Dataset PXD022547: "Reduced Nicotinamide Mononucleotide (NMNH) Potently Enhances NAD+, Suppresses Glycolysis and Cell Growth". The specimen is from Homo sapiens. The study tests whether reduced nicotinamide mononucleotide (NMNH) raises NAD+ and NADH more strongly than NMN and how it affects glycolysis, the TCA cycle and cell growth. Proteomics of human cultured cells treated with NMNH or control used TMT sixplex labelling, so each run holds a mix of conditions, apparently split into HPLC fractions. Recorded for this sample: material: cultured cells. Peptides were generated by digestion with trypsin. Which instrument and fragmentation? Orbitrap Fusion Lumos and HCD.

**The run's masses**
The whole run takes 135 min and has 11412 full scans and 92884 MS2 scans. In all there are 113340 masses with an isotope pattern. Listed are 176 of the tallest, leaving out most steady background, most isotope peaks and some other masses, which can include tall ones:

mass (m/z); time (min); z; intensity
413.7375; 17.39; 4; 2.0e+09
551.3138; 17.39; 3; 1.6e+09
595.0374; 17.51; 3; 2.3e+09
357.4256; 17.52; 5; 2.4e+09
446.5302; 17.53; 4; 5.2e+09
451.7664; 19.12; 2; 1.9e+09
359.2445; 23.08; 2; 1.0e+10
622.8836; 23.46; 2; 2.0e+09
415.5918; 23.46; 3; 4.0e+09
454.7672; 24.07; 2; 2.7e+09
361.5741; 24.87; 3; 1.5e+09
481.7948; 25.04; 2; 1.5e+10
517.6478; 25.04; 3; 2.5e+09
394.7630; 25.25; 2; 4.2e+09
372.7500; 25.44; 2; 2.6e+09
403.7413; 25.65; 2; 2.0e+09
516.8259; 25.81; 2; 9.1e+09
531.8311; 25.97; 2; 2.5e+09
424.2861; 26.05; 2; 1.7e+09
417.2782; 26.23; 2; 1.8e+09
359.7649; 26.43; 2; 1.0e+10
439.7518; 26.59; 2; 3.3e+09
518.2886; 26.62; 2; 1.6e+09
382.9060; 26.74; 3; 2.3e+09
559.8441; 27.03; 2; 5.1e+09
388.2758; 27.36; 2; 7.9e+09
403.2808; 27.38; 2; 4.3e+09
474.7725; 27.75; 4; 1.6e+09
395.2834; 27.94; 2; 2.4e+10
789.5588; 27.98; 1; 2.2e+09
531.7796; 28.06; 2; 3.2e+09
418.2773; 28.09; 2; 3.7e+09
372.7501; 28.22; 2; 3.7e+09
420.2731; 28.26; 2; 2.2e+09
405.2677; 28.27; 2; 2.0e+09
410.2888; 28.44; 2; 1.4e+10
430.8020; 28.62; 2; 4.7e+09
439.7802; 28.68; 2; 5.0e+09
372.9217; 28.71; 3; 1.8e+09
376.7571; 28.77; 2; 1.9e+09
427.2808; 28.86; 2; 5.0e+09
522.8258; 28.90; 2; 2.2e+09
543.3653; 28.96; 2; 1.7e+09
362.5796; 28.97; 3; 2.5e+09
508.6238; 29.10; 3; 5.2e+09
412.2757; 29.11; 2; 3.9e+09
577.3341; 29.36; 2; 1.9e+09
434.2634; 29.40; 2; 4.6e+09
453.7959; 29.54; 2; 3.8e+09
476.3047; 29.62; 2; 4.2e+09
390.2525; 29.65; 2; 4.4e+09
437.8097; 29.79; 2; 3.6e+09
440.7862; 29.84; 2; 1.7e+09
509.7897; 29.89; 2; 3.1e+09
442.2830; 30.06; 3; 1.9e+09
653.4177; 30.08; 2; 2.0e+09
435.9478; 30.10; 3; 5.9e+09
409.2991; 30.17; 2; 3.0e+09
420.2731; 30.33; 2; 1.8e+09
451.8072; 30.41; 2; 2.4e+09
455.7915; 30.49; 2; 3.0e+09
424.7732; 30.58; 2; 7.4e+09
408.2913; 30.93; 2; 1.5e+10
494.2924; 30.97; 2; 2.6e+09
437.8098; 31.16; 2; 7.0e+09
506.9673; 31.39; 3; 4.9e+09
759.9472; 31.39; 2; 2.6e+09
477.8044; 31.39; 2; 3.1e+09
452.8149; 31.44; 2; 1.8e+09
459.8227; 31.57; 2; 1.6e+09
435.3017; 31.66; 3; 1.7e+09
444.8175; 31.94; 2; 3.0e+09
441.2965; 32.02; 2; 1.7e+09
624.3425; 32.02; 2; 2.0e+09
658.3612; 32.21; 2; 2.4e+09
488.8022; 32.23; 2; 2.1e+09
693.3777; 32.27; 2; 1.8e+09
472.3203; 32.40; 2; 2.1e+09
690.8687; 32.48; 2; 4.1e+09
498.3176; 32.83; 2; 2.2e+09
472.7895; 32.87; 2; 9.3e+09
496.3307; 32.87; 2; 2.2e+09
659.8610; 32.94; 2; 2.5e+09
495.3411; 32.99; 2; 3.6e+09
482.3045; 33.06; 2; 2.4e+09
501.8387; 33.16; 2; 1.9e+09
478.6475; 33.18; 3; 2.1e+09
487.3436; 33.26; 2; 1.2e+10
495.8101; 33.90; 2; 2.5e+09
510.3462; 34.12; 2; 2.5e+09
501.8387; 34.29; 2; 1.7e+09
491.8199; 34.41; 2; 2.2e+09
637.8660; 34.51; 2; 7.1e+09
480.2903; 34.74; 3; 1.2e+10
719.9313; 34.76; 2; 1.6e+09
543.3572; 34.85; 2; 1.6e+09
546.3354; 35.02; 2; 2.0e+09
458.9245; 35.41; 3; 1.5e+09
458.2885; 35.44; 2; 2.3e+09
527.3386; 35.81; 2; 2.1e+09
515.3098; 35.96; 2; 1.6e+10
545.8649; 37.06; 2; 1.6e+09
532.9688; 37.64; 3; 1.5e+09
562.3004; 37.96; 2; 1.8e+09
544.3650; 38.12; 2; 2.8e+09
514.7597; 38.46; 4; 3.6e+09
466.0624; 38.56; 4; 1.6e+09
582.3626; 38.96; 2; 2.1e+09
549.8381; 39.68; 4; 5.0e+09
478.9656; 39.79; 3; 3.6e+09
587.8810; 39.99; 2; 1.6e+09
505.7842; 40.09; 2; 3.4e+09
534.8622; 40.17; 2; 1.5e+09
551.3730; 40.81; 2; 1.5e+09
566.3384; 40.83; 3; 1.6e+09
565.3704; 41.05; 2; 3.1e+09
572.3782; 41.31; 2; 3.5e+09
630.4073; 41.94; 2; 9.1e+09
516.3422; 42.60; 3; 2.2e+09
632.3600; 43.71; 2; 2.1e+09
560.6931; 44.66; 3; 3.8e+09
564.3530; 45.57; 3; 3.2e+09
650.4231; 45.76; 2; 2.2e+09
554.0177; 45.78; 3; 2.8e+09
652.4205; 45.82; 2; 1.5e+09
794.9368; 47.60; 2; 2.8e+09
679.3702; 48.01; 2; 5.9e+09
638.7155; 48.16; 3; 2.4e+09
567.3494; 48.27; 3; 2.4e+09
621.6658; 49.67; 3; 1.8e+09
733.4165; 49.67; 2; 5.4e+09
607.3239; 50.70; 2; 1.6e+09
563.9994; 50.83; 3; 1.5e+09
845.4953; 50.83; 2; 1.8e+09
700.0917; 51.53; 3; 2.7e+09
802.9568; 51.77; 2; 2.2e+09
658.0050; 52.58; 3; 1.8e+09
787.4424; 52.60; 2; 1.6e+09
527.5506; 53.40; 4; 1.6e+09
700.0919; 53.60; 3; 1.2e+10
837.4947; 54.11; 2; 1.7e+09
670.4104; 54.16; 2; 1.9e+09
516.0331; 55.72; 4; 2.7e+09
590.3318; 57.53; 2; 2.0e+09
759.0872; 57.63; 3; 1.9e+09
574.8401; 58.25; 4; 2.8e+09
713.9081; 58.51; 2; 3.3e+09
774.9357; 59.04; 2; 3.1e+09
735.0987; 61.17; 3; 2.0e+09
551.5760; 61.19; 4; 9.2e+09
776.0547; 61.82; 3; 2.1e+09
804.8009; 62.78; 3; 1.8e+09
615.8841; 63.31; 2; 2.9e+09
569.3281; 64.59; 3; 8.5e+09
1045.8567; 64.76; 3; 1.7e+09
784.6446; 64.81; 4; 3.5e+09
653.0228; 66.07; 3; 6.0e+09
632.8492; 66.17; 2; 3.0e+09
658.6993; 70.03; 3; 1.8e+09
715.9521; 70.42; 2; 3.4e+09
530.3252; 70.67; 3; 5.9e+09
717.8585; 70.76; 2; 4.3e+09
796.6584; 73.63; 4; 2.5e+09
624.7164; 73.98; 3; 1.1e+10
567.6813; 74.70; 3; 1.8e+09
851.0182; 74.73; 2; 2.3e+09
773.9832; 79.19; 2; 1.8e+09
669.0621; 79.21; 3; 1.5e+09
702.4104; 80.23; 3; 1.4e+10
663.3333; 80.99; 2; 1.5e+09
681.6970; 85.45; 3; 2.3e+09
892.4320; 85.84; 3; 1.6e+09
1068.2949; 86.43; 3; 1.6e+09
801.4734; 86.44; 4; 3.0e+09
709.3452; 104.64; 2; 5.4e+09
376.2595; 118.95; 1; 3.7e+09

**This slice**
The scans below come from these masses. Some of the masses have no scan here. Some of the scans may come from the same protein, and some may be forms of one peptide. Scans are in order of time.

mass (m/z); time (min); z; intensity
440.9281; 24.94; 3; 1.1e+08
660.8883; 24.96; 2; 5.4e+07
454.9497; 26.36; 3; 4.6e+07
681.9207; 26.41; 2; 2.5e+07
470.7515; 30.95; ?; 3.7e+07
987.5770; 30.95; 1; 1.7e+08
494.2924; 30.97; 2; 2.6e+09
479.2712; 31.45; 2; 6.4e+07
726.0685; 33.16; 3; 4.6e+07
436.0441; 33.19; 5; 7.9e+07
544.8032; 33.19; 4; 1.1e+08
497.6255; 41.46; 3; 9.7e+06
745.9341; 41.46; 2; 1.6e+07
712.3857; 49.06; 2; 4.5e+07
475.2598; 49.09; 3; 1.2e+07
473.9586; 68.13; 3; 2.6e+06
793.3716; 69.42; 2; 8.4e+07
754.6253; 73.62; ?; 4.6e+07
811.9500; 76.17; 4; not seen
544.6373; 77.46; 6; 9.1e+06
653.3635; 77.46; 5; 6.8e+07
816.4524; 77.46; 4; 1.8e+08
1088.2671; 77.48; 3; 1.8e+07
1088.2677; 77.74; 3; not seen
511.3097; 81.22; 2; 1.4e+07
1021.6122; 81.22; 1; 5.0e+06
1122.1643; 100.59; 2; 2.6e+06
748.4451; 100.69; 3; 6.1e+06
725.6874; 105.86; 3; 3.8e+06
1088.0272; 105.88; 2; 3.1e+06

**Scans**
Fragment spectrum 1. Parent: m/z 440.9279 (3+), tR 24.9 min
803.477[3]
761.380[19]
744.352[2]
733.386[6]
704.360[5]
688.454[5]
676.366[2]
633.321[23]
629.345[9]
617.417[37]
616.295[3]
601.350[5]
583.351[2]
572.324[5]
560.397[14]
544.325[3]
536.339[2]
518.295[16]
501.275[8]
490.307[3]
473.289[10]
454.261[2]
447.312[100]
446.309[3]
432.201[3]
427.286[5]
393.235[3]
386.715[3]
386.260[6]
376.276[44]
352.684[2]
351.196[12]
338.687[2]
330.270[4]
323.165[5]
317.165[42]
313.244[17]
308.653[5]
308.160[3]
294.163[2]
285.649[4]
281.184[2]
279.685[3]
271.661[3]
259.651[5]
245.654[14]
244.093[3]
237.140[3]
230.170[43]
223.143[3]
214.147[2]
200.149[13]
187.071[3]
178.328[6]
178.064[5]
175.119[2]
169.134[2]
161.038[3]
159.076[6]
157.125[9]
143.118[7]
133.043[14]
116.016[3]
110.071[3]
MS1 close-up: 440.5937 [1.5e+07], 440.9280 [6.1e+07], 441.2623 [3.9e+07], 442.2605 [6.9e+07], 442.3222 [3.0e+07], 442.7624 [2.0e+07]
Putative peptide: C(cam)K(tmt)DAGLAK(tmt)
Match probability: 99%
Peak labels:
- 376.28: y1
- 447.31: y2
- 560.40: y3
- 617.42: y4
- 688.45: y5
- 803.48: y6
- 518.30: b2
- 259.65: b2^2+
- 633.32: b3
- 317.17: b3^2+
- 704.36: b4
- 352.68: b4^2+
- 761.38: b5
- 393.24: y6-H2O^2+
- 616.30: b3-NH3
- 308.16: b3-H2O^2+
- 308.65: b3-NH3^2+
- 744.35: b5-NH3
- 133.04: a1
- 676.37: a4
- 733.39: a5
- 159.08: internal DA-CO
- 187.07: internal DA
- 244.09: internal DAG
- 473.29: internal K(tmt)D
- 544.33: internal K(tmt)DA
- 601.35: internal K(tmt)DAG
- 230.17: tag ion

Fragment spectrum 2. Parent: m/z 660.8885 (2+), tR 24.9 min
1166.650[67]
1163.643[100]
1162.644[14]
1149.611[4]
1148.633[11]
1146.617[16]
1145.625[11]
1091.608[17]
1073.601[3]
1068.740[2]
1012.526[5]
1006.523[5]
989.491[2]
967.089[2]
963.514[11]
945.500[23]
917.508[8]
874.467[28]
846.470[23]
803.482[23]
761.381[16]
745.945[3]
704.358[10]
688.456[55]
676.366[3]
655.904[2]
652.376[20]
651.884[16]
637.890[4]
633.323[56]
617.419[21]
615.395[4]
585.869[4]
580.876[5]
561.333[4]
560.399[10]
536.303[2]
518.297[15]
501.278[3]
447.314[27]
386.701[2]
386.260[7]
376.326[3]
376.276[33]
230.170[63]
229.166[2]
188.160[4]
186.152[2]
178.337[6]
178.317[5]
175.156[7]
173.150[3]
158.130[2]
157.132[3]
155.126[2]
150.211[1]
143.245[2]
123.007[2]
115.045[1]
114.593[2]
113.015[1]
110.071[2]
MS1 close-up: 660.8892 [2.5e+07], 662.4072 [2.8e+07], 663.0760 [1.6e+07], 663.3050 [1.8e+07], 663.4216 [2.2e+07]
Same neutral mass as scan 1, in a different charge state and at about the same time. Recurring here: scan 1's b4, b5, y1, y2, y3, y4, y5 and y6.
Putative peptide: C(cam)K(tmt)DAGLAK(tmt)
Match probability: 99%
Peak labels:
- 376.28: y1
- 447.31: y2
- 560.40: y3
- 617.42: y4
- 688.46: y5
- 803.48: y6
- 580.88: y7^2+
- 518.30: b2
- 633.32: b3
- 704.36: b4
- 761.38: b5
- 874.47: b6
- 945.50: b7
- 676.37: a4
- 846.47: a6
- 917.51: a7
- 651.88: precursor-H2O^2+
- 652.38: precursor-NH3^2+
- 230.17: tag ion

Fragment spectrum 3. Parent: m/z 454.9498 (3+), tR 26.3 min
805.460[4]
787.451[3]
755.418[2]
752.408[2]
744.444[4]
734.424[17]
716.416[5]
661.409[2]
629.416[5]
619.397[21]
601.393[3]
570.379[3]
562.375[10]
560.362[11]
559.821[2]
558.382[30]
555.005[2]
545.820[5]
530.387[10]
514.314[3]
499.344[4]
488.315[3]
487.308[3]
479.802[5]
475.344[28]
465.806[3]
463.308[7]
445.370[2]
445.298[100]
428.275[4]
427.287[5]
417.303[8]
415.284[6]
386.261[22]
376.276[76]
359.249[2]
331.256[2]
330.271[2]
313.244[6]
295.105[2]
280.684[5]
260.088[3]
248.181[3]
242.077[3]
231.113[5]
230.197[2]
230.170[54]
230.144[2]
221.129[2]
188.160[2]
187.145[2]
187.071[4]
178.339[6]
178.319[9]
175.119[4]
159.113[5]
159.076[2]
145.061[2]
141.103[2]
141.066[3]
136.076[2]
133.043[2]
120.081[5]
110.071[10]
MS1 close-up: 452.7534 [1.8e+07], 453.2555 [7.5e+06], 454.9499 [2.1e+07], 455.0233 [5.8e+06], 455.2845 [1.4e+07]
Putative peptide: SK(tmt)IADGSVK(tmt)
Match probability: 99%
Peak labels:
- 376.28: y1
- 475.34: y2
- 562.38: y3
- 619.40: y4
- 734.42: y5
- 805.46: y6
- 445.30: b2
- 558.38: b3
- 629.42: b4
- 744.44: b5
- 359.25: y1-NH3
- 716.42: y5-H2O
- 787.45: y6-H2O
- 427.29: b2-H2O
- 428.28: b2-NH3
- 417.30: a2
- 530.39: a3
- 145.06: internal GS
- 159.08: internal AD-CO
- 187.07: internal AD
- 242.08: internal DGS-H2O
- 260.09: internal DGS
- 230.17: tag ion

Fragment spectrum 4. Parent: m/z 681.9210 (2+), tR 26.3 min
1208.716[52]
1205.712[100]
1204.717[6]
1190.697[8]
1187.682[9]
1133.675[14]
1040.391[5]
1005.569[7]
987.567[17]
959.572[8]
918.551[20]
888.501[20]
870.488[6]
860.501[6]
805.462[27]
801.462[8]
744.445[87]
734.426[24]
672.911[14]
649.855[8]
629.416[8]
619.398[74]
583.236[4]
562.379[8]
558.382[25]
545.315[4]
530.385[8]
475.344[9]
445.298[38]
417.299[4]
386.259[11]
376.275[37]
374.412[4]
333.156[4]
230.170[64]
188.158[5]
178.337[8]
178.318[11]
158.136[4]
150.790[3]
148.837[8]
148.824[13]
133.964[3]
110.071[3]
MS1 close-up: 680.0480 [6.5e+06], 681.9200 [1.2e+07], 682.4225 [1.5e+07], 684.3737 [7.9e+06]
The same neutral mass as scan 3, in a different charge state and at about the same time. The peaks in common include that scan's b4, b5, y1, y2, y3, y4, y5 and y6.
Putative peptide: SK(tmt)IADGSVK(tmt)
Match probability: 99%
Peak labels:
- 376.28: y1
- 475.34: y2
- 562.38: y3
- 619.40: y4
- 734.43: y5
- 805.46: y6
- 918.55: y7
- 445.30: b2
- 558.38: b3
- 629.42: b4
- 744.45: b5
- 801.46: b6
- 888.50: b7
- 987.57: b8
- 870.49: b7-H2O
- 417.30: a2
- 530.39: a3
- 860.50: a7
- 959.57: a8
- 672.91: precursor-H2O^2+
- 230.17: tag ion

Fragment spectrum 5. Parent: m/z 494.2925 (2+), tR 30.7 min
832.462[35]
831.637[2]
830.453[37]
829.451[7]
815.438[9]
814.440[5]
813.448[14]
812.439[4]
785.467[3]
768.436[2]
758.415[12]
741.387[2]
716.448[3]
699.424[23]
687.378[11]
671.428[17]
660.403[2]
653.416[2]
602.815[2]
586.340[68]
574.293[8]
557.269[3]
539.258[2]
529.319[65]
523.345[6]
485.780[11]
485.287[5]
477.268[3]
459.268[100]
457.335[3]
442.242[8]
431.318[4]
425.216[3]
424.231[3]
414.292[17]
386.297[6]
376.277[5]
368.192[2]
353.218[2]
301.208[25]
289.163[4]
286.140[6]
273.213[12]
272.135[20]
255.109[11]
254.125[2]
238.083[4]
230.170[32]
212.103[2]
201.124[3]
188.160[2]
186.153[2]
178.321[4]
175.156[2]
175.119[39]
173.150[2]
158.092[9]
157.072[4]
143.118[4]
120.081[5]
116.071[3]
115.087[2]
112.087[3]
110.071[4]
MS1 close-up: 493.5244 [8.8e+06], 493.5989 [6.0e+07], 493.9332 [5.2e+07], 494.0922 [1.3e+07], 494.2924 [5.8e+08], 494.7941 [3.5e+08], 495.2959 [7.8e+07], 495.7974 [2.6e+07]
Putative peptide: (tmt)-AIDGLNR
Match probability: 99%
Peak labels:
- 175.12: y1
- 289.16: y2
- 459.27: y4
- 574.29: y5
- 687.38: y6
- 301.21: b1
- 414.29: b2
- 529.32: b3
- 586.34: b4
- 699.42: b5
- 158.09: y1-NH3
- 272.14: y2-NH3
- 442.24: y4-NH3
- 557.27: y5-NH3
- 273.21: a1
- 386.30: a2
- 671.43: a5
- 485.29: precursor-H2O^2+
- 485.78: precursor-NH3^2+
- 286.14: internal IDG
- 112.09: imm R-NH3
- 230.17: tag ion

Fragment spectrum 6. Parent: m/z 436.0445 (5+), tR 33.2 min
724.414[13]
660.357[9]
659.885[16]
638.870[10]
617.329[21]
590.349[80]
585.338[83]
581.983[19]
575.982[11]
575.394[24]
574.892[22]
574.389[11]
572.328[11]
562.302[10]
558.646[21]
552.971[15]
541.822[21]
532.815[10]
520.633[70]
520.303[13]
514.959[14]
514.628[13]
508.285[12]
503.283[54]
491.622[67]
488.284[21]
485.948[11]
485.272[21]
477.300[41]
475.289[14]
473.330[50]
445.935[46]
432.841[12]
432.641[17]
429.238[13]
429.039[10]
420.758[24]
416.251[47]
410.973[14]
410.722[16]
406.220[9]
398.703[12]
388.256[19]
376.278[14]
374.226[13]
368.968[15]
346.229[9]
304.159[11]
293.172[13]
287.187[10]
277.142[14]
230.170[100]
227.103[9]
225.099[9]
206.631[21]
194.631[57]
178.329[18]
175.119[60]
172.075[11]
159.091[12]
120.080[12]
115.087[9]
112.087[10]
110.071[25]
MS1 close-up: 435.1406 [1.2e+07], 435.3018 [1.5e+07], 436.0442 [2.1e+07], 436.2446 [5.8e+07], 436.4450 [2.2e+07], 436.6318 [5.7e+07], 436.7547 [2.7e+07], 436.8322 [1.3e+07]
Putative peptide: (tmt)-WSNSHRPELVRPALER
Match probability: 99%
Peak labels:
- 175.12: y1
- 304.16: y2
- 488.28: y4
- 585.34: y5
- 293.17: y5^2+
- 420.76: y7^2+
- 477.30: y8^2+
- 541.82: y9^2+
- 590.35: y10^2+
- 445.94: y11^3+
- 491.62: y12^3+
- 520.63: y13^3+
- 558.65: y14^3+
- 416.25: b1
- 503.28: b2
- 617.33: b3
- 724.41: y6-NH3
- 532.82: y9-H2O^2+
- 659.89: y11-NH3^2+
- 485.27: b2-H2O
- 388.26: a1
- 475.29: a2
- 432.64: precursor-NH3^5+
- 225.10: internal SH
- 227.10: internal PE
- 110.07: imm H
- 112.09: imm R-NH3
- 159.09: imm W
- 230.17: tag ion
- 432.84: precursor-NH3^5+ 13C

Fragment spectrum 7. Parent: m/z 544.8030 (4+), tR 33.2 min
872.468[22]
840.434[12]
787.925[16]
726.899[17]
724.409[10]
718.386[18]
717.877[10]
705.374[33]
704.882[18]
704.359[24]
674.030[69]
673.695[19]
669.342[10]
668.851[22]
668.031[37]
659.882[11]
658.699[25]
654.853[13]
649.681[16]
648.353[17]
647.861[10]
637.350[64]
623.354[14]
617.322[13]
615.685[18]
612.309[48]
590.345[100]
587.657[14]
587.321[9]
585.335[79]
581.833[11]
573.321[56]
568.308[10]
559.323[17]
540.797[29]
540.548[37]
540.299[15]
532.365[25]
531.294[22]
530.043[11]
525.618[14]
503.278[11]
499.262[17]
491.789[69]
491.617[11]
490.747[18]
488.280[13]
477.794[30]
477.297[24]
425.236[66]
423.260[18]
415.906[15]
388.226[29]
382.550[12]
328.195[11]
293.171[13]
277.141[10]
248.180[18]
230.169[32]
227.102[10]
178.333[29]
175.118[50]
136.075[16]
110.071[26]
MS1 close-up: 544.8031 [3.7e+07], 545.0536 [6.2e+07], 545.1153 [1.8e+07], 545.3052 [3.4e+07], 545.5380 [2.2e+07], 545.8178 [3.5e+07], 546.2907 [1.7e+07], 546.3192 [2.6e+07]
The same neutral mass as scan 6, at another charge and at about the same time. Shared peaks include scan 6's b3, y1, y4, y5, y5^2+, y8^2+, y10^2+ and y12^3+.
Putative peptide: (tmt)-WSNSHRPELVRPALER
Match probability: 99%
Peak labels:
- 175.12: y1
- 488.28: y4
- 585.34: y5
- 293.17: y5^2+
- 477.30: y8^2+
- 590.35: y10^2+
- 491.62: y12^3+
- 587.66: y15^3+
- 503.28: b2
- 617.32: b3
- 704.36: b4
- 499.26: b6^2+
- 612.31: b8^2+
- 668.85: b9^2+
- 718.39: b10^2+
- 531.29: b11^3+
- 587.32: b13^3+
- 668.03: b15^3+
- 568.31: y5-NH3
- 724.41: y6-NH3
- 581.83: y10-NH3^2+
- 659.88: y11-NH3^2+
- 872.47: y15-NH3^2+
- 490.75: b6-NH3^2+
- 787.93: b11-NH3^2+
- 540.30: precursor-H2O^4+
- 540.55: precursor-NH3^4+
- 227.10: internal PE
- 110.07: imm H
- 230.17: tag ion
- 540.80: precursor-NH3^4+ 13C

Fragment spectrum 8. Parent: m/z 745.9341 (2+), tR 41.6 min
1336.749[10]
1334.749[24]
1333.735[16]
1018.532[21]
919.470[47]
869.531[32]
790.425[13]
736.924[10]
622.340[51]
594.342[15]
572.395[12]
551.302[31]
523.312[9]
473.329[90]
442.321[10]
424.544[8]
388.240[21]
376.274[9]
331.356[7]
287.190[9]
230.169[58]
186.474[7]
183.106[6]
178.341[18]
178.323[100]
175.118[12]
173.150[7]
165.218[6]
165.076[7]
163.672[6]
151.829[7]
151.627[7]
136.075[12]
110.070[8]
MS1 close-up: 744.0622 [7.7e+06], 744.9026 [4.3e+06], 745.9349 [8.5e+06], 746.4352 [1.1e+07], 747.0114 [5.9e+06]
Putative peptide: (tmt)-GTYAPAEVPK(tmt)
Match probability: 99%
Peak labels:
- 376.27: y1
- 473.33: y2
- 572.40: y3
- 869.53: y6
- 287.19: b1
- 388.24: b2
- 551.30: b3
- 622.34: b4
- 790.43: b6
- 919.47: b7
- 1018.53: b8
- 523.31: a3
- 594.34: a4
- 736.92: precursor-H2O^2+
- 136.08: imm Y
- 230.17: tag ion

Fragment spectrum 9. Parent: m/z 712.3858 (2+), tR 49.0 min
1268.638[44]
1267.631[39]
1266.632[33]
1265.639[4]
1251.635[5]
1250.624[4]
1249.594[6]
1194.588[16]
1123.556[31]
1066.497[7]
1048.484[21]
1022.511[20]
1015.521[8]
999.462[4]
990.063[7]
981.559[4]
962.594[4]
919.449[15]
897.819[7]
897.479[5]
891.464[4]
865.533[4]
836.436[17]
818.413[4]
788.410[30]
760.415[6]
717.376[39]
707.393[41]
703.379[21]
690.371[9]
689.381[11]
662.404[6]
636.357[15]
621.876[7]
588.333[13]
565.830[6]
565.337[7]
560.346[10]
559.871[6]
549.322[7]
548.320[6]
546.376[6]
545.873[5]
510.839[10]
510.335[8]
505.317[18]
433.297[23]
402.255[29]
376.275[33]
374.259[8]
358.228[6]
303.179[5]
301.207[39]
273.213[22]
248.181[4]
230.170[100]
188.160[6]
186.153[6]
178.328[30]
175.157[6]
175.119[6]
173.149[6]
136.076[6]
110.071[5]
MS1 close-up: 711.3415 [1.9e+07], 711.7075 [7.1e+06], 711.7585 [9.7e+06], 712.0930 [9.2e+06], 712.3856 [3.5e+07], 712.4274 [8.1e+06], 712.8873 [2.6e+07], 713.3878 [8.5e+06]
Putative peptide: (tmt)-ATWEAMEK(tmt)
Match probability: 99%
Peak labels:
- 376.28: y1
- 505.32: y2
- 636.36: y3
- 707.39: y4
- 836.44: y5
- 1022.51: y6
- 1123.56: y7
- 301.21: b1
- 402.26: b2
- 588.33: b3
- 717.38: b4
- 788.41: b5
- 919.45: b6
- 1048.48: b7
- 689.38: y4-H2O
- 690.37: y4-NH3
- 273.21: a1
- 374.26: a2
- 760.42: a5
- 703.38: precursor-H2O^2+
- 230.17: tag ion

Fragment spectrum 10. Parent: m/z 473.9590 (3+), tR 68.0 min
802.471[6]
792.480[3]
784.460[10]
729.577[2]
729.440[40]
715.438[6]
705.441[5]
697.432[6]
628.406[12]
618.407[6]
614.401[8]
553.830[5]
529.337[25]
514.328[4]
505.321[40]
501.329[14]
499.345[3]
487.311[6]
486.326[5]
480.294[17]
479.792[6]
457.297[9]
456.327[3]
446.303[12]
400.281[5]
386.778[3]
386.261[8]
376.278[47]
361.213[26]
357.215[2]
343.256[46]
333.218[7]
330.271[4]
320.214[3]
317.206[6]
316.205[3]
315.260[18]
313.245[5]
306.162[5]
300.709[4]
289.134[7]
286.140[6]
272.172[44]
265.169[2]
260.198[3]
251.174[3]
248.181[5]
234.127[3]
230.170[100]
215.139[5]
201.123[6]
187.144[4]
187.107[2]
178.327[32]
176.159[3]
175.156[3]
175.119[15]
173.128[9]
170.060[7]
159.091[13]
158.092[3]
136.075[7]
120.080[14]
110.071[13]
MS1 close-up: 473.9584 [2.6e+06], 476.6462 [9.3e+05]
Putative peptide: (tmt)-LWVSSLEK(tmt)
Match probability: 99%
Peak labels:
- 376.28: y1
- 505.32: y2
- 618.41: y3
- 705.44: y4
- 343.26: b1
- 529.34: b2
- 628.41: b3
- 715.44: b4
- 802.47: b5
- 487.31: y2-H2O
- 697.43: b4-H2O
- 784.46: b5-H2O
- 315.26: a1
- 159.09: imm W
- 230.17: tag ion

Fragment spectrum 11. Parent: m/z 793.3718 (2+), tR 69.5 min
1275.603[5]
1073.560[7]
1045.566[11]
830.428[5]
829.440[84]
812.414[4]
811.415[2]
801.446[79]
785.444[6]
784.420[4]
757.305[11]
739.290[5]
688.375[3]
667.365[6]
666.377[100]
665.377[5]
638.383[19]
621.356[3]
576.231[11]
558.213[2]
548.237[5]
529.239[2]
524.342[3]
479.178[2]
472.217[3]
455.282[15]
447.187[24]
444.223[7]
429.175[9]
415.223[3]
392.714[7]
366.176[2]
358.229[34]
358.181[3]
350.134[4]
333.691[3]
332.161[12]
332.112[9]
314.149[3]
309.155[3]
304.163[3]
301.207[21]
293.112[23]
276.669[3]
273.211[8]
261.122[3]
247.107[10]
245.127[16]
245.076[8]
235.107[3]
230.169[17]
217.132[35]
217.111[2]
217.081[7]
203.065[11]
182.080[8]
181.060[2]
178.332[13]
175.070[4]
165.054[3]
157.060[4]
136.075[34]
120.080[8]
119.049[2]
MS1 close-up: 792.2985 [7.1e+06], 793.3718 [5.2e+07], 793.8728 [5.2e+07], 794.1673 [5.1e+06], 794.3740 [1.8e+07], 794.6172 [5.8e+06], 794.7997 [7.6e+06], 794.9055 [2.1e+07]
Putative peptide: (tmt)-AGPPNYPFSDEY
Match probability: 99%
Peak labels:
- 182.08: y1
- 757.31: y6
- 301.21: b1
- 358.23: b2
- 455.28: b3
- 666.38: b5
- 829.44: b6
- 1073.56: b8
- 293.11: y2-H2O
- 739.29: y6-H2O
- 812.41: b6-NH3
- 273.21: a1
- 638.38: a5
- 801.45: a6
- 1045.57: a8
- 175.07: internal SD-CO
- 203.07: internal SD
- 217.08: internal DE-CO
- 217.13: internal PF-CO
- 235.11: internal FS
- 245.08: internal DE
- 245.13: internal PF
- 261.12: internal YP
- 309.16: internal PPN
- 314.15: internal PFS-H2O
- 332.16: internal PFS
- 350.13: internal FSD
- 366.18: internal GPPN
- 447.19: internal PFSD
- 472.22: internal PPNY
- 479.18: internal FSDE
- 576.23: internal PFSDE
- 120.08: imm F
- 136.08: imm Y
- 230.17: tag ion

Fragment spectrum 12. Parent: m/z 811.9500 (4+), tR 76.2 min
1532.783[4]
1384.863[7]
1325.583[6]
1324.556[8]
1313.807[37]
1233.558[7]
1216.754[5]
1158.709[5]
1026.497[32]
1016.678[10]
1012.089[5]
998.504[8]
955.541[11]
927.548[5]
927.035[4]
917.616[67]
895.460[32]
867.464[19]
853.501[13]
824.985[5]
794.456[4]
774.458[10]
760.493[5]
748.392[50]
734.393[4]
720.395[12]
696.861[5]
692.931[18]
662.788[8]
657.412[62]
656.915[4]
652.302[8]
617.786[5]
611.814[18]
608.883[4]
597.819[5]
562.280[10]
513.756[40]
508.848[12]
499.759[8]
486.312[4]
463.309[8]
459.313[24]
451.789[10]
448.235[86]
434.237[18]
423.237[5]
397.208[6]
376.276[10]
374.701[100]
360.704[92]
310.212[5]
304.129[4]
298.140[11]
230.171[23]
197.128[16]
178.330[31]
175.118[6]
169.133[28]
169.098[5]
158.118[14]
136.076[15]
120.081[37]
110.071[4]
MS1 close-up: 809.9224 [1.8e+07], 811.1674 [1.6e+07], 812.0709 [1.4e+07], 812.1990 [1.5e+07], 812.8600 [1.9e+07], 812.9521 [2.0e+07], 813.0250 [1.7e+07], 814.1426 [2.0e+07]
Putative peptide: (tmt)-LND(-h2o)GHFMPVLGFGTYAPAEVPK(tmt)SK(tmt)
Match probability: 85%
Peak labels:
- 376.28: y1
- 463.31: y2
- 917.62: y4
- 459.31: y4^2+
- 1016.68: y5
- 508.85: y5^2+
- 1216.75: y7
- 608.88: y7^2+
- 1313.81: y8
- 657.41: y8^2+
- 1384.86: y9
- 692.93: y9^2+
- 774.46: y10^2+
- 824.99: y11^2+
- 853.50: y12^2+
- 927.04: y13^2+
- 955.54: y14^2+
- 1012.09: y15^2+
- 748.39: b5
- 374.70: b5^2+
- 895.46: b6
- 448.24: b6^2+
- 1026.50: b7
- 513.76: b7^2+
- 562.28: b8^2+
- 611.81: b9^2+
- 696.86: b11^2+
- 720.40: a5
- 867.46: a6
- 998.50: a7
- 169.10: internal AP
- 169.13: internal PV-CO
- 197.13: internal PV
- 298.14: internal PAE
- 310.21: internal PVL
- 397.21: internal PAEV
- 110.07: imm H
- 120.08: imm F
- 136.08: imm Y
- 230.17: tag ion

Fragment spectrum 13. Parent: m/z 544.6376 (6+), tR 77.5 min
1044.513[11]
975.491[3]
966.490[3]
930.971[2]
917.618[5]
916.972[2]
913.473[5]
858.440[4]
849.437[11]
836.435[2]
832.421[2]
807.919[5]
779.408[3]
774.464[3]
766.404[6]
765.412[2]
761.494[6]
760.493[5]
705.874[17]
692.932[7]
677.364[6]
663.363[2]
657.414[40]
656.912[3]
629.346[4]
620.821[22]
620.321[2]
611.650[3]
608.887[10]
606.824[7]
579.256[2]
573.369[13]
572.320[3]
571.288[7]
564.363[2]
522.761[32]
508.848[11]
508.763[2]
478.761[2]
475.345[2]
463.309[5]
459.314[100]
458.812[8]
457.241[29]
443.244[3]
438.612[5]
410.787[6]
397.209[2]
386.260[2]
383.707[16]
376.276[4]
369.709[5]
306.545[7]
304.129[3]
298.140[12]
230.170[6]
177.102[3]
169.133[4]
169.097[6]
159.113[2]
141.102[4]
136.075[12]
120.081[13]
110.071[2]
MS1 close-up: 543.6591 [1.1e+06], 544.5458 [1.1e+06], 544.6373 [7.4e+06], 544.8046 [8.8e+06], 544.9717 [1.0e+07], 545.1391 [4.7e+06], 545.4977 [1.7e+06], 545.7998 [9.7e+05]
Against scan 12, this peptide measures about 18.01 Da heavier. Recurring here: that scan's y2, y4, y4^2+, y5^2+, y7^2+, y8^2+, y9^2+ and y10^2+. Shifted by that mass, divided by the ion's charge: that scan's b5 to 766.40, b5^2+ to 383.71, b6 to 913.47, b6^2+ to 457.24, b7 to 1044.51.
Putative peptide: (tmt)-LNDGHFMPVLGFGTYAPAEVPK(tmt)SK(tmt)
Match probability: 99%
Peak labels:
- 376.28: y1
- 463.31: y2
- 410.79: y3^2+
- 917.62: y4
- 459.31: y4^2+
- 306.55: y4^3+
- 508.85: y5^2+
- 573.37: y6^2+
- 608.89: y7^2+
- 657.41: y8^2+
- 438.61: y8^3+
- 692.93: y9^2+
- 774.46: y10^2+
- 572.32: b3
- 629.35: b4
- 766.40: b5
- 383.71: b5^2+
- 913.47: b6
- 457.24: b6^2+
- 1044.51: b7
- 522.76: b7^2+
- 571.29: b8^2+
- 620.82: b9^2+
- 677.36: b10^2+
- 705.87: b11^2+
- 779.41: b12^2+
- 807.92: b13^2+
- 858.44: b14^2+
- 975.49: b16^2+
- 564.36: y6-H2O^2+
- 849.44: b14-H2O^2+
- 930.97: b15-H2O^2+
- 966.49: b16-H2O^2+
- 141.10: internal AP-CO
- 169.10: internal AP
- 298.14: internal PAE
- 397.21: internal PAEV
- 110.07: imm H
- 120.08: imm F
- 136.08: imm Y
- 230.17: tag ion

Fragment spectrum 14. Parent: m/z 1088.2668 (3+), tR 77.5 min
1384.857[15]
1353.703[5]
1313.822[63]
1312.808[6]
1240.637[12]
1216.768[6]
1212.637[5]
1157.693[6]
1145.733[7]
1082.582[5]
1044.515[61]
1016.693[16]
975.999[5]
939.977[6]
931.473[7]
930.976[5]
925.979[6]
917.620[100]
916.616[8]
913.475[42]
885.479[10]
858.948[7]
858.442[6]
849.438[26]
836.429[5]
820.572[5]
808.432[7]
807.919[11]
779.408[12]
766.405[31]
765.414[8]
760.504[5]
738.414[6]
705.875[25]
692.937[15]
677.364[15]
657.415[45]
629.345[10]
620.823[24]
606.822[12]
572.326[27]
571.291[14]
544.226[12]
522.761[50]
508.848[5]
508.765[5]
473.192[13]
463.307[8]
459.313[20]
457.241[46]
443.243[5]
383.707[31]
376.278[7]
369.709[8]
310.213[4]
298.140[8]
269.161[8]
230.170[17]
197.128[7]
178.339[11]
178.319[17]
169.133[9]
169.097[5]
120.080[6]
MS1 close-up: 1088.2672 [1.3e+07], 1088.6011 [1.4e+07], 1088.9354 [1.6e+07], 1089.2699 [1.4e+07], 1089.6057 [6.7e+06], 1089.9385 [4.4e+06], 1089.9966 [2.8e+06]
Same neutral mass as scan 13, at another charge and at about the same time. Shared peaks include that scan's b14^2+, y1, y2, y4, y4^2+, y5^2+, y8^2+ and y9^2+.
Putative peptide: (tmt)-LNDGHFMPVLGFGTYAPAEVPK(tmt)SK(tmt)
Match probability: 99%
Peak labels:
- 376.28: y1
- 463.31: y2
- 820.57: y3
- 917.62: y4
- 459.31: y4^2+
- 1016.69: y5
- 508.85: y5^2+
- 1145.73: y6
- 1216.77: y7
- 1313.82: y8
- 657.42: y8^2+
- 1384.86: y9
- 692.94: y9^2+
- 572.33: b3
- 629.35: b4
- 766.41: b5
- 383.71: b5^2+
- 913.48: b6
- 457.24: b6^2+
- 1044.52: b7
- 522.76: b7^2+
- 571.29: b8^2+
- 1240.64: b9
- 620.82: b9^2+
- 677.36: b10^2+
- 705.88: b11^2+
- 779.41: b12^2+
- 807.92: b13^2+
- 858.44: b14^2+
- 939.98: b15^2+
- 849.44: b14-H2O^2+
- 930.98: b15-H2O^2+
- 738.41: a5
- 885.48: a6
- 1212.64: a9
- 169.10: internal AP
- 169.13: internal PV-CO
- 197.13: internal PV
- 298.14: internal PAE
- 310.21: internal PVL
- 120.08: imm F
- 230.17: tag ion
- 858.95: b14^2+ 13C
- 931.47: b15-H2O^2+ 13C

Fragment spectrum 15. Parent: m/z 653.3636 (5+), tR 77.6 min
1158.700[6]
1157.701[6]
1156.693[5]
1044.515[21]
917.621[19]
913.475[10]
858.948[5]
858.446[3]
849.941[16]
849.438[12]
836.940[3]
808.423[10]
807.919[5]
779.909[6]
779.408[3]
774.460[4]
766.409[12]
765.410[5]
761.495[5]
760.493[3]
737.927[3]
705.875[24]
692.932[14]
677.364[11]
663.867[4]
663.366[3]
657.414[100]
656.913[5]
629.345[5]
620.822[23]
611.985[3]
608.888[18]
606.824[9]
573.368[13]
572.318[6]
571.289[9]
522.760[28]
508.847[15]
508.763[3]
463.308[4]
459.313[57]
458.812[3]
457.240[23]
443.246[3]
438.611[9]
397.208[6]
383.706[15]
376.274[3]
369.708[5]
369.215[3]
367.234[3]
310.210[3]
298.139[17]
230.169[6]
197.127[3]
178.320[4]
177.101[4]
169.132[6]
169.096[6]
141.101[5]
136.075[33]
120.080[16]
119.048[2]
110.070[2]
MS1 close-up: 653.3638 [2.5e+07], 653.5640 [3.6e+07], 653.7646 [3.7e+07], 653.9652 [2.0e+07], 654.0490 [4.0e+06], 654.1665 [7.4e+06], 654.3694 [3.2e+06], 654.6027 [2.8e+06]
The same neutral mass as scan 13, in a different charge state and at about the same time. Shared peaks include scan 13's y4^2+, y5^2+, y6^2+, y7^2+, y8^2+, y8^3+, y9^2+ and y10^2+.
Putative peptide: (tmt)-LNDGHFMPVLGFGTYAPAEVPK(tmt)SK(tmt)
Match probability: 99%
Peak labels:
- 376.27: y1
- 463.31: y2
- 917.62: y4
- 459.31: y4^2+
- 508.85: y5^2+
- 573.37: y6^2+
- 608.89: y7^2+
- 657.41: y8^2+
- 438.61: y8^3+
- 692.93: y9^2+
- 774.46: y10^2+
- 629.35: b4
- 766.41: b5
- 383.71: b5^2+
- 913.48: b6
- 457.24: b6^2+
- 1044.52: b7
- 522.76: b7^2+
- 571.29: b8^2+
- 620.82: b9^2+
- 677.36: b10^2+
- 705.88: b11^2+
- 779.41: b12^2+
- 807.92: b13^2+
- 858.45: b14^2+
- 849.44: b14-H2O^2+
- 141.10: internal AP-CO
- 169.10: internal AP
- 169.13: internal PV-CO
- 197.13: internal PV
- 298.14: internal PAE
- 310.21: internal PVL
- 367.23: internal PVLG
- 397.21: internal PAEV
- 110.07: imm H
- 120.08: imm F
- 136.08: imm Y
- 230.17: tag ion
- 779.91: b12^2+ 13C
- 808.42: b13^2+ 13C
- 849.94: b14-H2O^2+ 13C
- 858.95: b14^2+ 13C

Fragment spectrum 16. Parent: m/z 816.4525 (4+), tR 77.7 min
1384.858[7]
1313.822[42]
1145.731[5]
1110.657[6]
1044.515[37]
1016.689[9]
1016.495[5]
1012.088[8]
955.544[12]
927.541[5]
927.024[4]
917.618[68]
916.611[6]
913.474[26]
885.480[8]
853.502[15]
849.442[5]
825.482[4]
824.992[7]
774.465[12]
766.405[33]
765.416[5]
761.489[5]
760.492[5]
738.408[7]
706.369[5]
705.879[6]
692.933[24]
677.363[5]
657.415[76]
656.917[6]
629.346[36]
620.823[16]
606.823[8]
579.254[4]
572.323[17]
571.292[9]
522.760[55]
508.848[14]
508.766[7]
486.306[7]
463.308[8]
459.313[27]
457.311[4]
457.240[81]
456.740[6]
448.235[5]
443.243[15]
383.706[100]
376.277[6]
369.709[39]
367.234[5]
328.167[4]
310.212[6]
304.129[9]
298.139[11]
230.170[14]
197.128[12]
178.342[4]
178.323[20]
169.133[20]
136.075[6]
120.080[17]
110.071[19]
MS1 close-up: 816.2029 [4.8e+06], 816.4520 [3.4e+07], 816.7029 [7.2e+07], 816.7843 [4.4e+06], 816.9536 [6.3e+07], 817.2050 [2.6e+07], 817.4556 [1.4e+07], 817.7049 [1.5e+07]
The same neutral mass as scan 15, in a different charge state and at about the same time. Shared peaks include scan 15's y1, y2, y4, y4^2+, y5^2+, y8^2+, y9^2+ and y10^2+.
Putative peptide: (tmt)-LNDGHFMPVLGFGTYAPAEVPK(tmt)SK(tmt)
Match probability: 99%
Peak labels:
- 376.28: y1
- 463.31: y2
- 917.62: y4
- 459.31: y4^2+
- 1016.69: y5
- 508.85: y5^2+
- 1145.73: y6
- 1313.82: y8
- 657.42: y8^2+
- 1384.86: y9
- 692.93: y9^2+
- 774.47: y10^2+
- 824.99: y11^2+
- 853.50: y12^2+
- 955.54: y14^2+
- 1012.09: y15^2+
- 572.32: b3
- 629.35: b4
- 766.41: b5
- 383.71: b5^2+
- 913.47: b6
- 457.24: b6^2+
- 1044.52: b7
- 522.76: b7^2+
- 571.29: b8^2+
- 620.82: b9^2+
- 677.36: b10^2+
- 705.88: b11^2+
- 448.24: b6-H2O^2+
- 849.44: b14-H2O^2+
- 738.41: a5
- 885.48: a6
- 169.13: internal PV-CO
- 197.13: internal PV
- 298.14: internal PAE
- 310.21: internal PVL
- 328.17: internal MPV
- 367.23: internal PVLG
- 110.07: imm H
- 120.08: imm F
- 136.08: imm Y
- 230.17: tag ion

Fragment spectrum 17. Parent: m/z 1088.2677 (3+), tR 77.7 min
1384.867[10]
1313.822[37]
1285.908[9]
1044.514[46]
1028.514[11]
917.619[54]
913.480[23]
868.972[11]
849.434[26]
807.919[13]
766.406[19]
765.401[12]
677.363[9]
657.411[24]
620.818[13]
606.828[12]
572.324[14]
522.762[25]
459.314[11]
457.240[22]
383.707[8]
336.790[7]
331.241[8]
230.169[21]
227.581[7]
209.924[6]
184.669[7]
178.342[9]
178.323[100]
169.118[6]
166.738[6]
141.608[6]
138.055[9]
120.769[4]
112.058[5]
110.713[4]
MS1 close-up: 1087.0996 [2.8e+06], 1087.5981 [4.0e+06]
The same neutral mass as scan 15, in a different charge state and at about the same time. Recurring here: that scan's b7, b7^2+, b9^2+, b10^2+, b13^2+, y4, y4^2+ and y8^2+.
Putative peptide: (tmt)-LNDGHFMPVLGFGTYAPAEVPK(tmt)SK(tmt)
Match probability: 90%
Peak labels:
- 917.62: y4
- 459.31: y4^2+
- 1313.82: y8
- 657.41: y8^2+
- 1384.87: y9
- 572.32: b3
- 766.41: b5
- 383.71: b5^2+
- 913.48: b6
- 457.24: b6^2+
- 1044.51: b7
- 522.76: b7^2+
- 620.82: b9^2+
- 677.36: b10^2+
- 807.92: b13^2+
- 849.43: b14-H2O^2+
- 230.17: tag ion

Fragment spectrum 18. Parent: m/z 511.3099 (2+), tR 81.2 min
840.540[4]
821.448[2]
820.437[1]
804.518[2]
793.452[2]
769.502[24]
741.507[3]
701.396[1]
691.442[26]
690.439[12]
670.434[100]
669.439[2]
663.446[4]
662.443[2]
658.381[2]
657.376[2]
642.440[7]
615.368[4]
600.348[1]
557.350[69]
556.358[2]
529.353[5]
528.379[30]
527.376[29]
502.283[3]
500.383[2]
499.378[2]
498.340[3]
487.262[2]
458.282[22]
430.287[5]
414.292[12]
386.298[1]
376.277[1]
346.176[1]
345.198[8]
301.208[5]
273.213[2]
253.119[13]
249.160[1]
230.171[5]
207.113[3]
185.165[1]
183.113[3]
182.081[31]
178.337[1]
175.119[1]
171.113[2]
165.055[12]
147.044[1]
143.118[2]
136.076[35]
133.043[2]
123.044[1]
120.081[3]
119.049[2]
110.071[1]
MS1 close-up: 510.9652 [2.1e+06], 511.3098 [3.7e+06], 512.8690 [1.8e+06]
Putative peptide: (tmt)-DIVLVAY
Match probability: 98%
Peak labels:
- 182.08: y1
- 253.12: y2
- 345.20: b1
- 458.28: b2
- 557.35: b3
- 670.43: b4
- 769.50: b5
- 840.54: b6
- 430.29: a2
- 529.35: a3
- 642.44: a4
- 741.51: a5
- 143.12: internal VA-CO
- 171.11: internal VA
- 136.08: imm Y
- 230.17: tag ion

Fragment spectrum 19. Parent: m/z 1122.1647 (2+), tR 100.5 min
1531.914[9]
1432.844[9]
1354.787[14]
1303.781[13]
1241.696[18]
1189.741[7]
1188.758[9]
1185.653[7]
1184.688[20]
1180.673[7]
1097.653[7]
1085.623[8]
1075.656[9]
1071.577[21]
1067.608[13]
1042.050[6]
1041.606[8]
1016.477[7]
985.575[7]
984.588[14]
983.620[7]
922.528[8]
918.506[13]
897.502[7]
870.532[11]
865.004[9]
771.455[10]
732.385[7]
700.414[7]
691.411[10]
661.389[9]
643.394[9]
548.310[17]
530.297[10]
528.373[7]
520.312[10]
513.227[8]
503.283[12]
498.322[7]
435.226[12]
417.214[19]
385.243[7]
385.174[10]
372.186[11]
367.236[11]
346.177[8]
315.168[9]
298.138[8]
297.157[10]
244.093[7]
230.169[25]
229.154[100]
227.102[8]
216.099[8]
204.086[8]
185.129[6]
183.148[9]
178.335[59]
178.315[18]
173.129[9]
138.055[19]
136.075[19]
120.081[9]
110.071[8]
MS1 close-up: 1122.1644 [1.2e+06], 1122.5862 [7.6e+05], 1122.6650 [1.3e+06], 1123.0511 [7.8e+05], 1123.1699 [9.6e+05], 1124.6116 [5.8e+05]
Putative peptide: IAYSLLGLK(tmt)DQVNTVGIPI
Match probability: 90%
Peak labels:
- 229.15: y2
- 498.32: y5
- 185.13: b2
- 435.23: b4
- 548.31: b5
- 661.39: b6
- 1188.76: b9
- 1303.78: b10
- 922.53: y9-H2O
- 417.21: b4-H2O
- 530.30: b5-H2O
- 700.41: b7-H2O
- 643.39: b10-H2O^2+
- 865.00: b14-NH3^2+
- 520.31: a5
- 297.16: internal VNT-H2O
- 315.17: internal VNT
- 367.24: internal VGIP
- 372.19: internal NTVG
- 528.37: internal GLK(tmt)
- 136.08: imm Y
- 230.17: tag ion

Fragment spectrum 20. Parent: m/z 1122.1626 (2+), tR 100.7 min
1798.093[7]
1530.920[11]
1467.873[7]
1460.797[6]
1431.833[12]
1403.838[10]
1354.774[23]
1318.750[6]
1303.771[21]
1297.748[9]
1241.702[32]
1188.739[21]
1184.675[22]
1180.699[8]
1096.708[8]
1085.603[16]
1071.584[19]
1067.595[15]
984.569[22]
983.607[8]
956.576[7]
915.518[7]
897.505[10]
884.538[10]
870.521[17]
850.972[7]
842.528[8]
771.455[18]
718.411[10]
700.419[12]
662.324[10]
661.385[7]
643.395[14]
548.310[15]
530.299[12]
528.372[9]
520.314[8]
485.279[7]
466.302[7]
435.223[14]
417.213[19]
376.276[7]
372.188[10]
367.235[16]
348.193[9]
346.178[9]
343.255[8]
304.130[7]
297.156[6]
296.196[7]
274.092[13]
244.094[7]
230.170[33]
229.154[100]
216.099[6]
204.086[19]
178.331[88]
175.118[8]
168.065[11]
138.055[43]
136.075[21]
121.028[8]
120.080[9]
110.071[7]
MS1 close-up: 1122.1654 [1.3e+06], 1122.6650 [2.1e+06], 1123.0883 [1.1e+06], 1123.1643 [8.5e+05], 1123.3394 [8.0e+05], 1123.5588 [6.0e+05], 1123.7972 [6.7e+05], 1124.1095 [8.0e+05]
The same precursor as scan 19 and at about the same time. Shared peaks include that scan's b4, b5, b6, b9, b10 and y2.
Putative peptide: IAYSLLGLK(tmt)DQVNTVGIPI
Match probability: 99%
Peak labels:
- 229.15: y2
- 348.19: b3
- 435.22: b4
- 548.31: b5
- 661.39: b6
- 718.41: b7
- 1188.74: b9
- 1303.77: b10
- 1431.83: b11
- 1530.92: b12
- 417.21: b4-H2O
- 530.30: b5-H2O
- 643.40: b10-H2O^2+
- 520.31: a5
- 1403.84: a11
- 367.24: internal VGIP
- 372.19: internal NTVG
- 528.37: internal GLK(tmt)
- 700.42: internal K(tmt)DQV
- 136.08: imm Y
- 230.17: tag ion

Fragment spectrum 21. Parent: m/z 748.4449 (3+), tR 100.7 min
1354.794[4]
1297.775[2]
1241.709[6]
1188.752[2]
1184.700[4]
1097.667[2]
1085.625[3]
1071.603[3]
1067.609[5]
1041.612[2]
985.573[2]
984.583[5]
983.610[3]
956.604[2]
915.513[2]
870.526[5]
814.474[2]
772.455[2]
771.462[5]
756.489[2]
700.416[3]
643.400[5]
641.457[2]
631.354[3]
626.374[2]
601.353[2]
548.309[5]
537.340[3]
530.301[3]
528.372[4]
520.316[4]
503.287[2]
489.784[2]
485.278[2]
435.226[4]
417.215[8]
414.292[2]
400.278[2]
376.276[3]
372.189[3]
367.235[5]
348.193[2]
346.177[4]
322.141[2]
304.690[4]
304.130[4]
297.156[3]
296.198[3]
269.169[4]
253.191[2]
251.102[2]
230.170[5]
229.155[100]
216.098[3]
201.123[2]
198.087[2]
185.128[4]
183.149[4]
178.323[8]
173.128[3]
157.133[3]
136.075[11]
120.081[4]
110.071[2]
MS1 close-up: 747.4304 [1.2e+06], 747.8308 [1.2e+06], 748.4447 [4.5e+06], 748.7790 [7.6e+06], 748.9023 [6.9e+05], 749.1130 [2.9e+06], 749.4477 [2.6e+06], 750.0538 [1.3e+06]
The same neutral mass as scan 19, in a different charge state and at about the same time. Recurring here: that scan's b2, b4, b5, b9 and y2.
Putative peptide: IAYSLLGLK(tmt)DQVNTVGIPI
Match probability: 85%
Peak labels:
- 229.16: y2
- 185.13: b2
- 348.19: b3
- 435.23: b4
- 548.31: b5
- 1188.75: b9
- 417.22: b4-H2O
- 530.30: b5-H2O
- 700.42: b7-H2O
- 643.40: b10-H2O^2+
- 814.47: b13-NH3^2+
- 157.13: a2
- 520.32: a5
- 173.13: internal SL-CO
- 198.09: internal NT-H2O
- 201.12: internal SL
- 216.10: internal NT
- 251.10: internal YS
- 304.13: internal AYS-H2O
- 322.14: internal AYS
- 367.24: internal VGIP
- 372.19: internal NTVG
- 528.37: internal GLK(tmt)
- 601.35: internal K(tmt)DQ
- 641.46: internal LGLK(tmt)
- 136.08: imm Y
- 230.17: tag ion

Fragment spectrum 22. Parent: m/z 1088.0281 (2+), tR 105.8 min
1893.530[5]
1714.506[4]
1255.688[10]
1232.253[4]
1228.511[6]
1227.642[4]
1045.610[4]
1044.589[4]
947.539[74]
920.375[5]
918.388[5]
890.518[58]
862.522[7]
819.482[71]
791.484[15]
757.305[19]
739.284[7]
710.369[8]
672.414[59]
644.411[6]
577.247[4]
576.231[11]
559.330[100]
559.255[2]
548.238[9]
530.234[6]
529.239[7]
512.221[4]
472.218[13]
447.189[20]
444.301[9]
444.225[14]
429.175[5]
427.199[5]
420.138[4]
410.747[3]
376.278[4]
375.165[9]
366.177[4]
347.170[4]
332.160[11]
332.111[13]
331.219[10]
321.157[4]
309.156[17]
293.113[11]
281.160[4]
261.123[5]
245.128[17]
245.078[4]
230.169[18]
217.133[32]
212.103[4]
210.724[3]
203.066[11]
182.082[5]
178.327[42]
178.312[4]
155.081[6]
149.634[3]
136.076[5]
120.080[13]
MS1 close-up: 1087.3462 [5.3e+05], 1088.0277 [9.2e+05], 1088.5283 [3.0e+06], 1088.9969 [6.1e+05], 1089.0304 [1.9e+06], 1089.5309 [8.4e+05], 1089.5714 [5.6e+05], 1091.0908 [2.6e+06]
Against scan 11, this peptide measures about 589.31 Da heavier. The peaks in common include scan 11's y1 and y6. Shifted by that mass: scan 11's b1 to 890.52 (b6 here), b2 to 947.54 (b7 here), b3 to 1044.59 (b8 here), b5 to 1255.69 (b10 here).
Putative peptide: (tmt)-TLDIFAGPPNYPFSDEY
Match probability: 99%
Peak labels:
- 182.08: y1
- 757.31: y6
- 920.38: y7
- 1228.51: y10
- 331.22: b1
- 444.30: b2
- 559.33: b3
- 672.41: b4
- 819.48: b5
- 890.52: b6
- 947.54: b7
- 1044.59: b8
- 1255.69: b10
- 293.11: y2-H2O
- 739.28: y6-H2O
- 791.48: a5
- 862.52: a6
- 155.08: internal GP
- 203.07: internal SD
- 212.10: internal PN
- 217.13: internal PF-CO
- 245.08: internal DE
- 245.13: internal PF
- 261.12: internal YP
- 309.16: internal PPN
- 332.11: internal SDE
- 332.16: internal PFS
- 366.18: internal GPPN
- 375.17: internal PNY
- 447.19: internal PFSD
- 472.22: internal PPNY
- 576.23: internal PFSDE
- 120.08: imm F
- 136.08: imm Y
- 230.17: tag ion

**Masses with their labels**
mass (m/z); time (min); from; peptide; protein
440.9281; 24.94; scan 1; C(cam)K(tmt)DAGLAK(tmt); AKR1C2 (or a close relative)
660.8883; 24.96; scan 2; C(cam)K(tmt)DAGLAK(tmt); AKR1C2 (or a close relative)
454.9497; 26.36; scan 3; SK(tmt)IADGSVK(tmt); AKR1C2 (or a close relative)
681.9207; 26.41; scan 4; SK(tmt)IADGSVK(tmt); AKR1C2 (or a close relative)
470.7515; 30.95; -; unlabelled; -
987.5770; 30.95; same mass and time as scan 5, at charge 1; (tmt)-AIDGLNR; AKR1C2 (or a close relative)
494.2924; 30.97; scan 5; (tmt)-AIDGLNR; AKR1C2 (or a close relative)
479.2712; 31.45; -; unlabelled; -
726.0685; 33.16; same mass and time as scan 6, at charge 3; (tmt)-WSNSHRPELVRPALER; AKR1C2
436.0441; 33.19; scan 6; (tmt)-WSNSHRPELVRPALER; AKR1C2
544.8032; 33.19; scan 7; (tmt)-WSNSHRPELVRPALER; AKR1C2
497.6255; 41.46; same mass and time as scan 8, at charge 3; (tmt)-GTYAPAEVPK(tmt); AKR1C2 (or a close relative)
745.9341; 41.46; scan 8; (tmt)-GTYAPAEVPK(tmt); AKR1C2 (or a close relative)
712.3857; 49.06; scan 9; (tmt)-ATWEAMEK(tmt); AKR1C2
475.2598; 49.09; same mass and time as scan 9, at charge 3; (tmt)-ATWEAMEK(tmt); AKR1C2
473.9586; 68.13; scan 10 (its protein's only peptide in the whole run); (tmt)-LWVSSLEK(tmt); ATF7 (rests on one peptide)
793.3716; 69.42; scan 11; (tmt)-AGPPNYPFSDEY; AKR1C2 (or a close relative)
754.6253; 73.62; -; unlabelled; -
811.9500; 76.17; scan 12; (tmt)-LND(-h2o)GHFMPVLGFGTYAPAEVPK(tmt)SK(tmt); AKR1C2 (or a close relative)
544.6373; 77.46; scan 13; (tmt)-LNDGHFMPVLGFGTYAPAEVPK(tmt)SK(tmt); AKR1C2 (or a close relative)
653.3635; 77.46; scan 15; (tmt)-LNDGHFMPVLGFGTYAPAEVPK(tmt)SK(tmt); AKR1C2 (or a close relative)
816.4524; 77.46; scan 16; (tmt)-LNDGHFMPVLGFGTYAPAEVPK(tmt)SK(tmt); AKR1C2 (or a close relative)
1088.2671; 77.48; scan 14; (tmt)-LNDGHFMPVLGFGTYAPAEVPK(tmt)SK(tmt); AKR1C2 (or a close relative)
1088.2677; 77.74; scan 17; (tmt)-LNDGHFMPVLGFGTYAPAEVPK(tmt)SK(tmt); AKR1C2 (or a close relative)
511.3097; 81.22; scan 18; (tmt)-DIVLVAY; AKR1C2 (or a close relative)
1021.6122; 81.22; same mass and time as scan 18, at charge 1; (tmt)-DIVLVAY; AKR1C2 (or a close relative)
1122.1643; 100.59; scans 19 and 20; IAYSLLGLK(tmt)DQVNTVGIPI; EPHA2
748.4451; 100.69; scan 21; IAYSLLGLK(tmt)DQVNTVGIPI; EPHA2
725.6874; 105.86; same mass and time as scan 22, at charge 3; (tmt)-TLDIFAGPPNYPFSDEY; AKR1C2 (or a close relative)
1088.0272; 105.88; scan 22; (tmt)-TLDIFAGPPNYPFSDEY; AKR1C2 (or a close relative)

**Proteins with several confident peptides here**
- Scans 1, 2, 3, 4, 5, 6, 7, 8, 9, 11, 12, 13, 14, 15, 16, 17, 18 and 22: 10 peptides of Aldo-keto reductase family 1 member C2 (AKR1C2, P52895). These scans cover residues 10-33, 67-75, 86-101, 146-161, 210-216, 295-301 and 307-323 of its 323 residues. 8 of the peptides could also come from a close relative.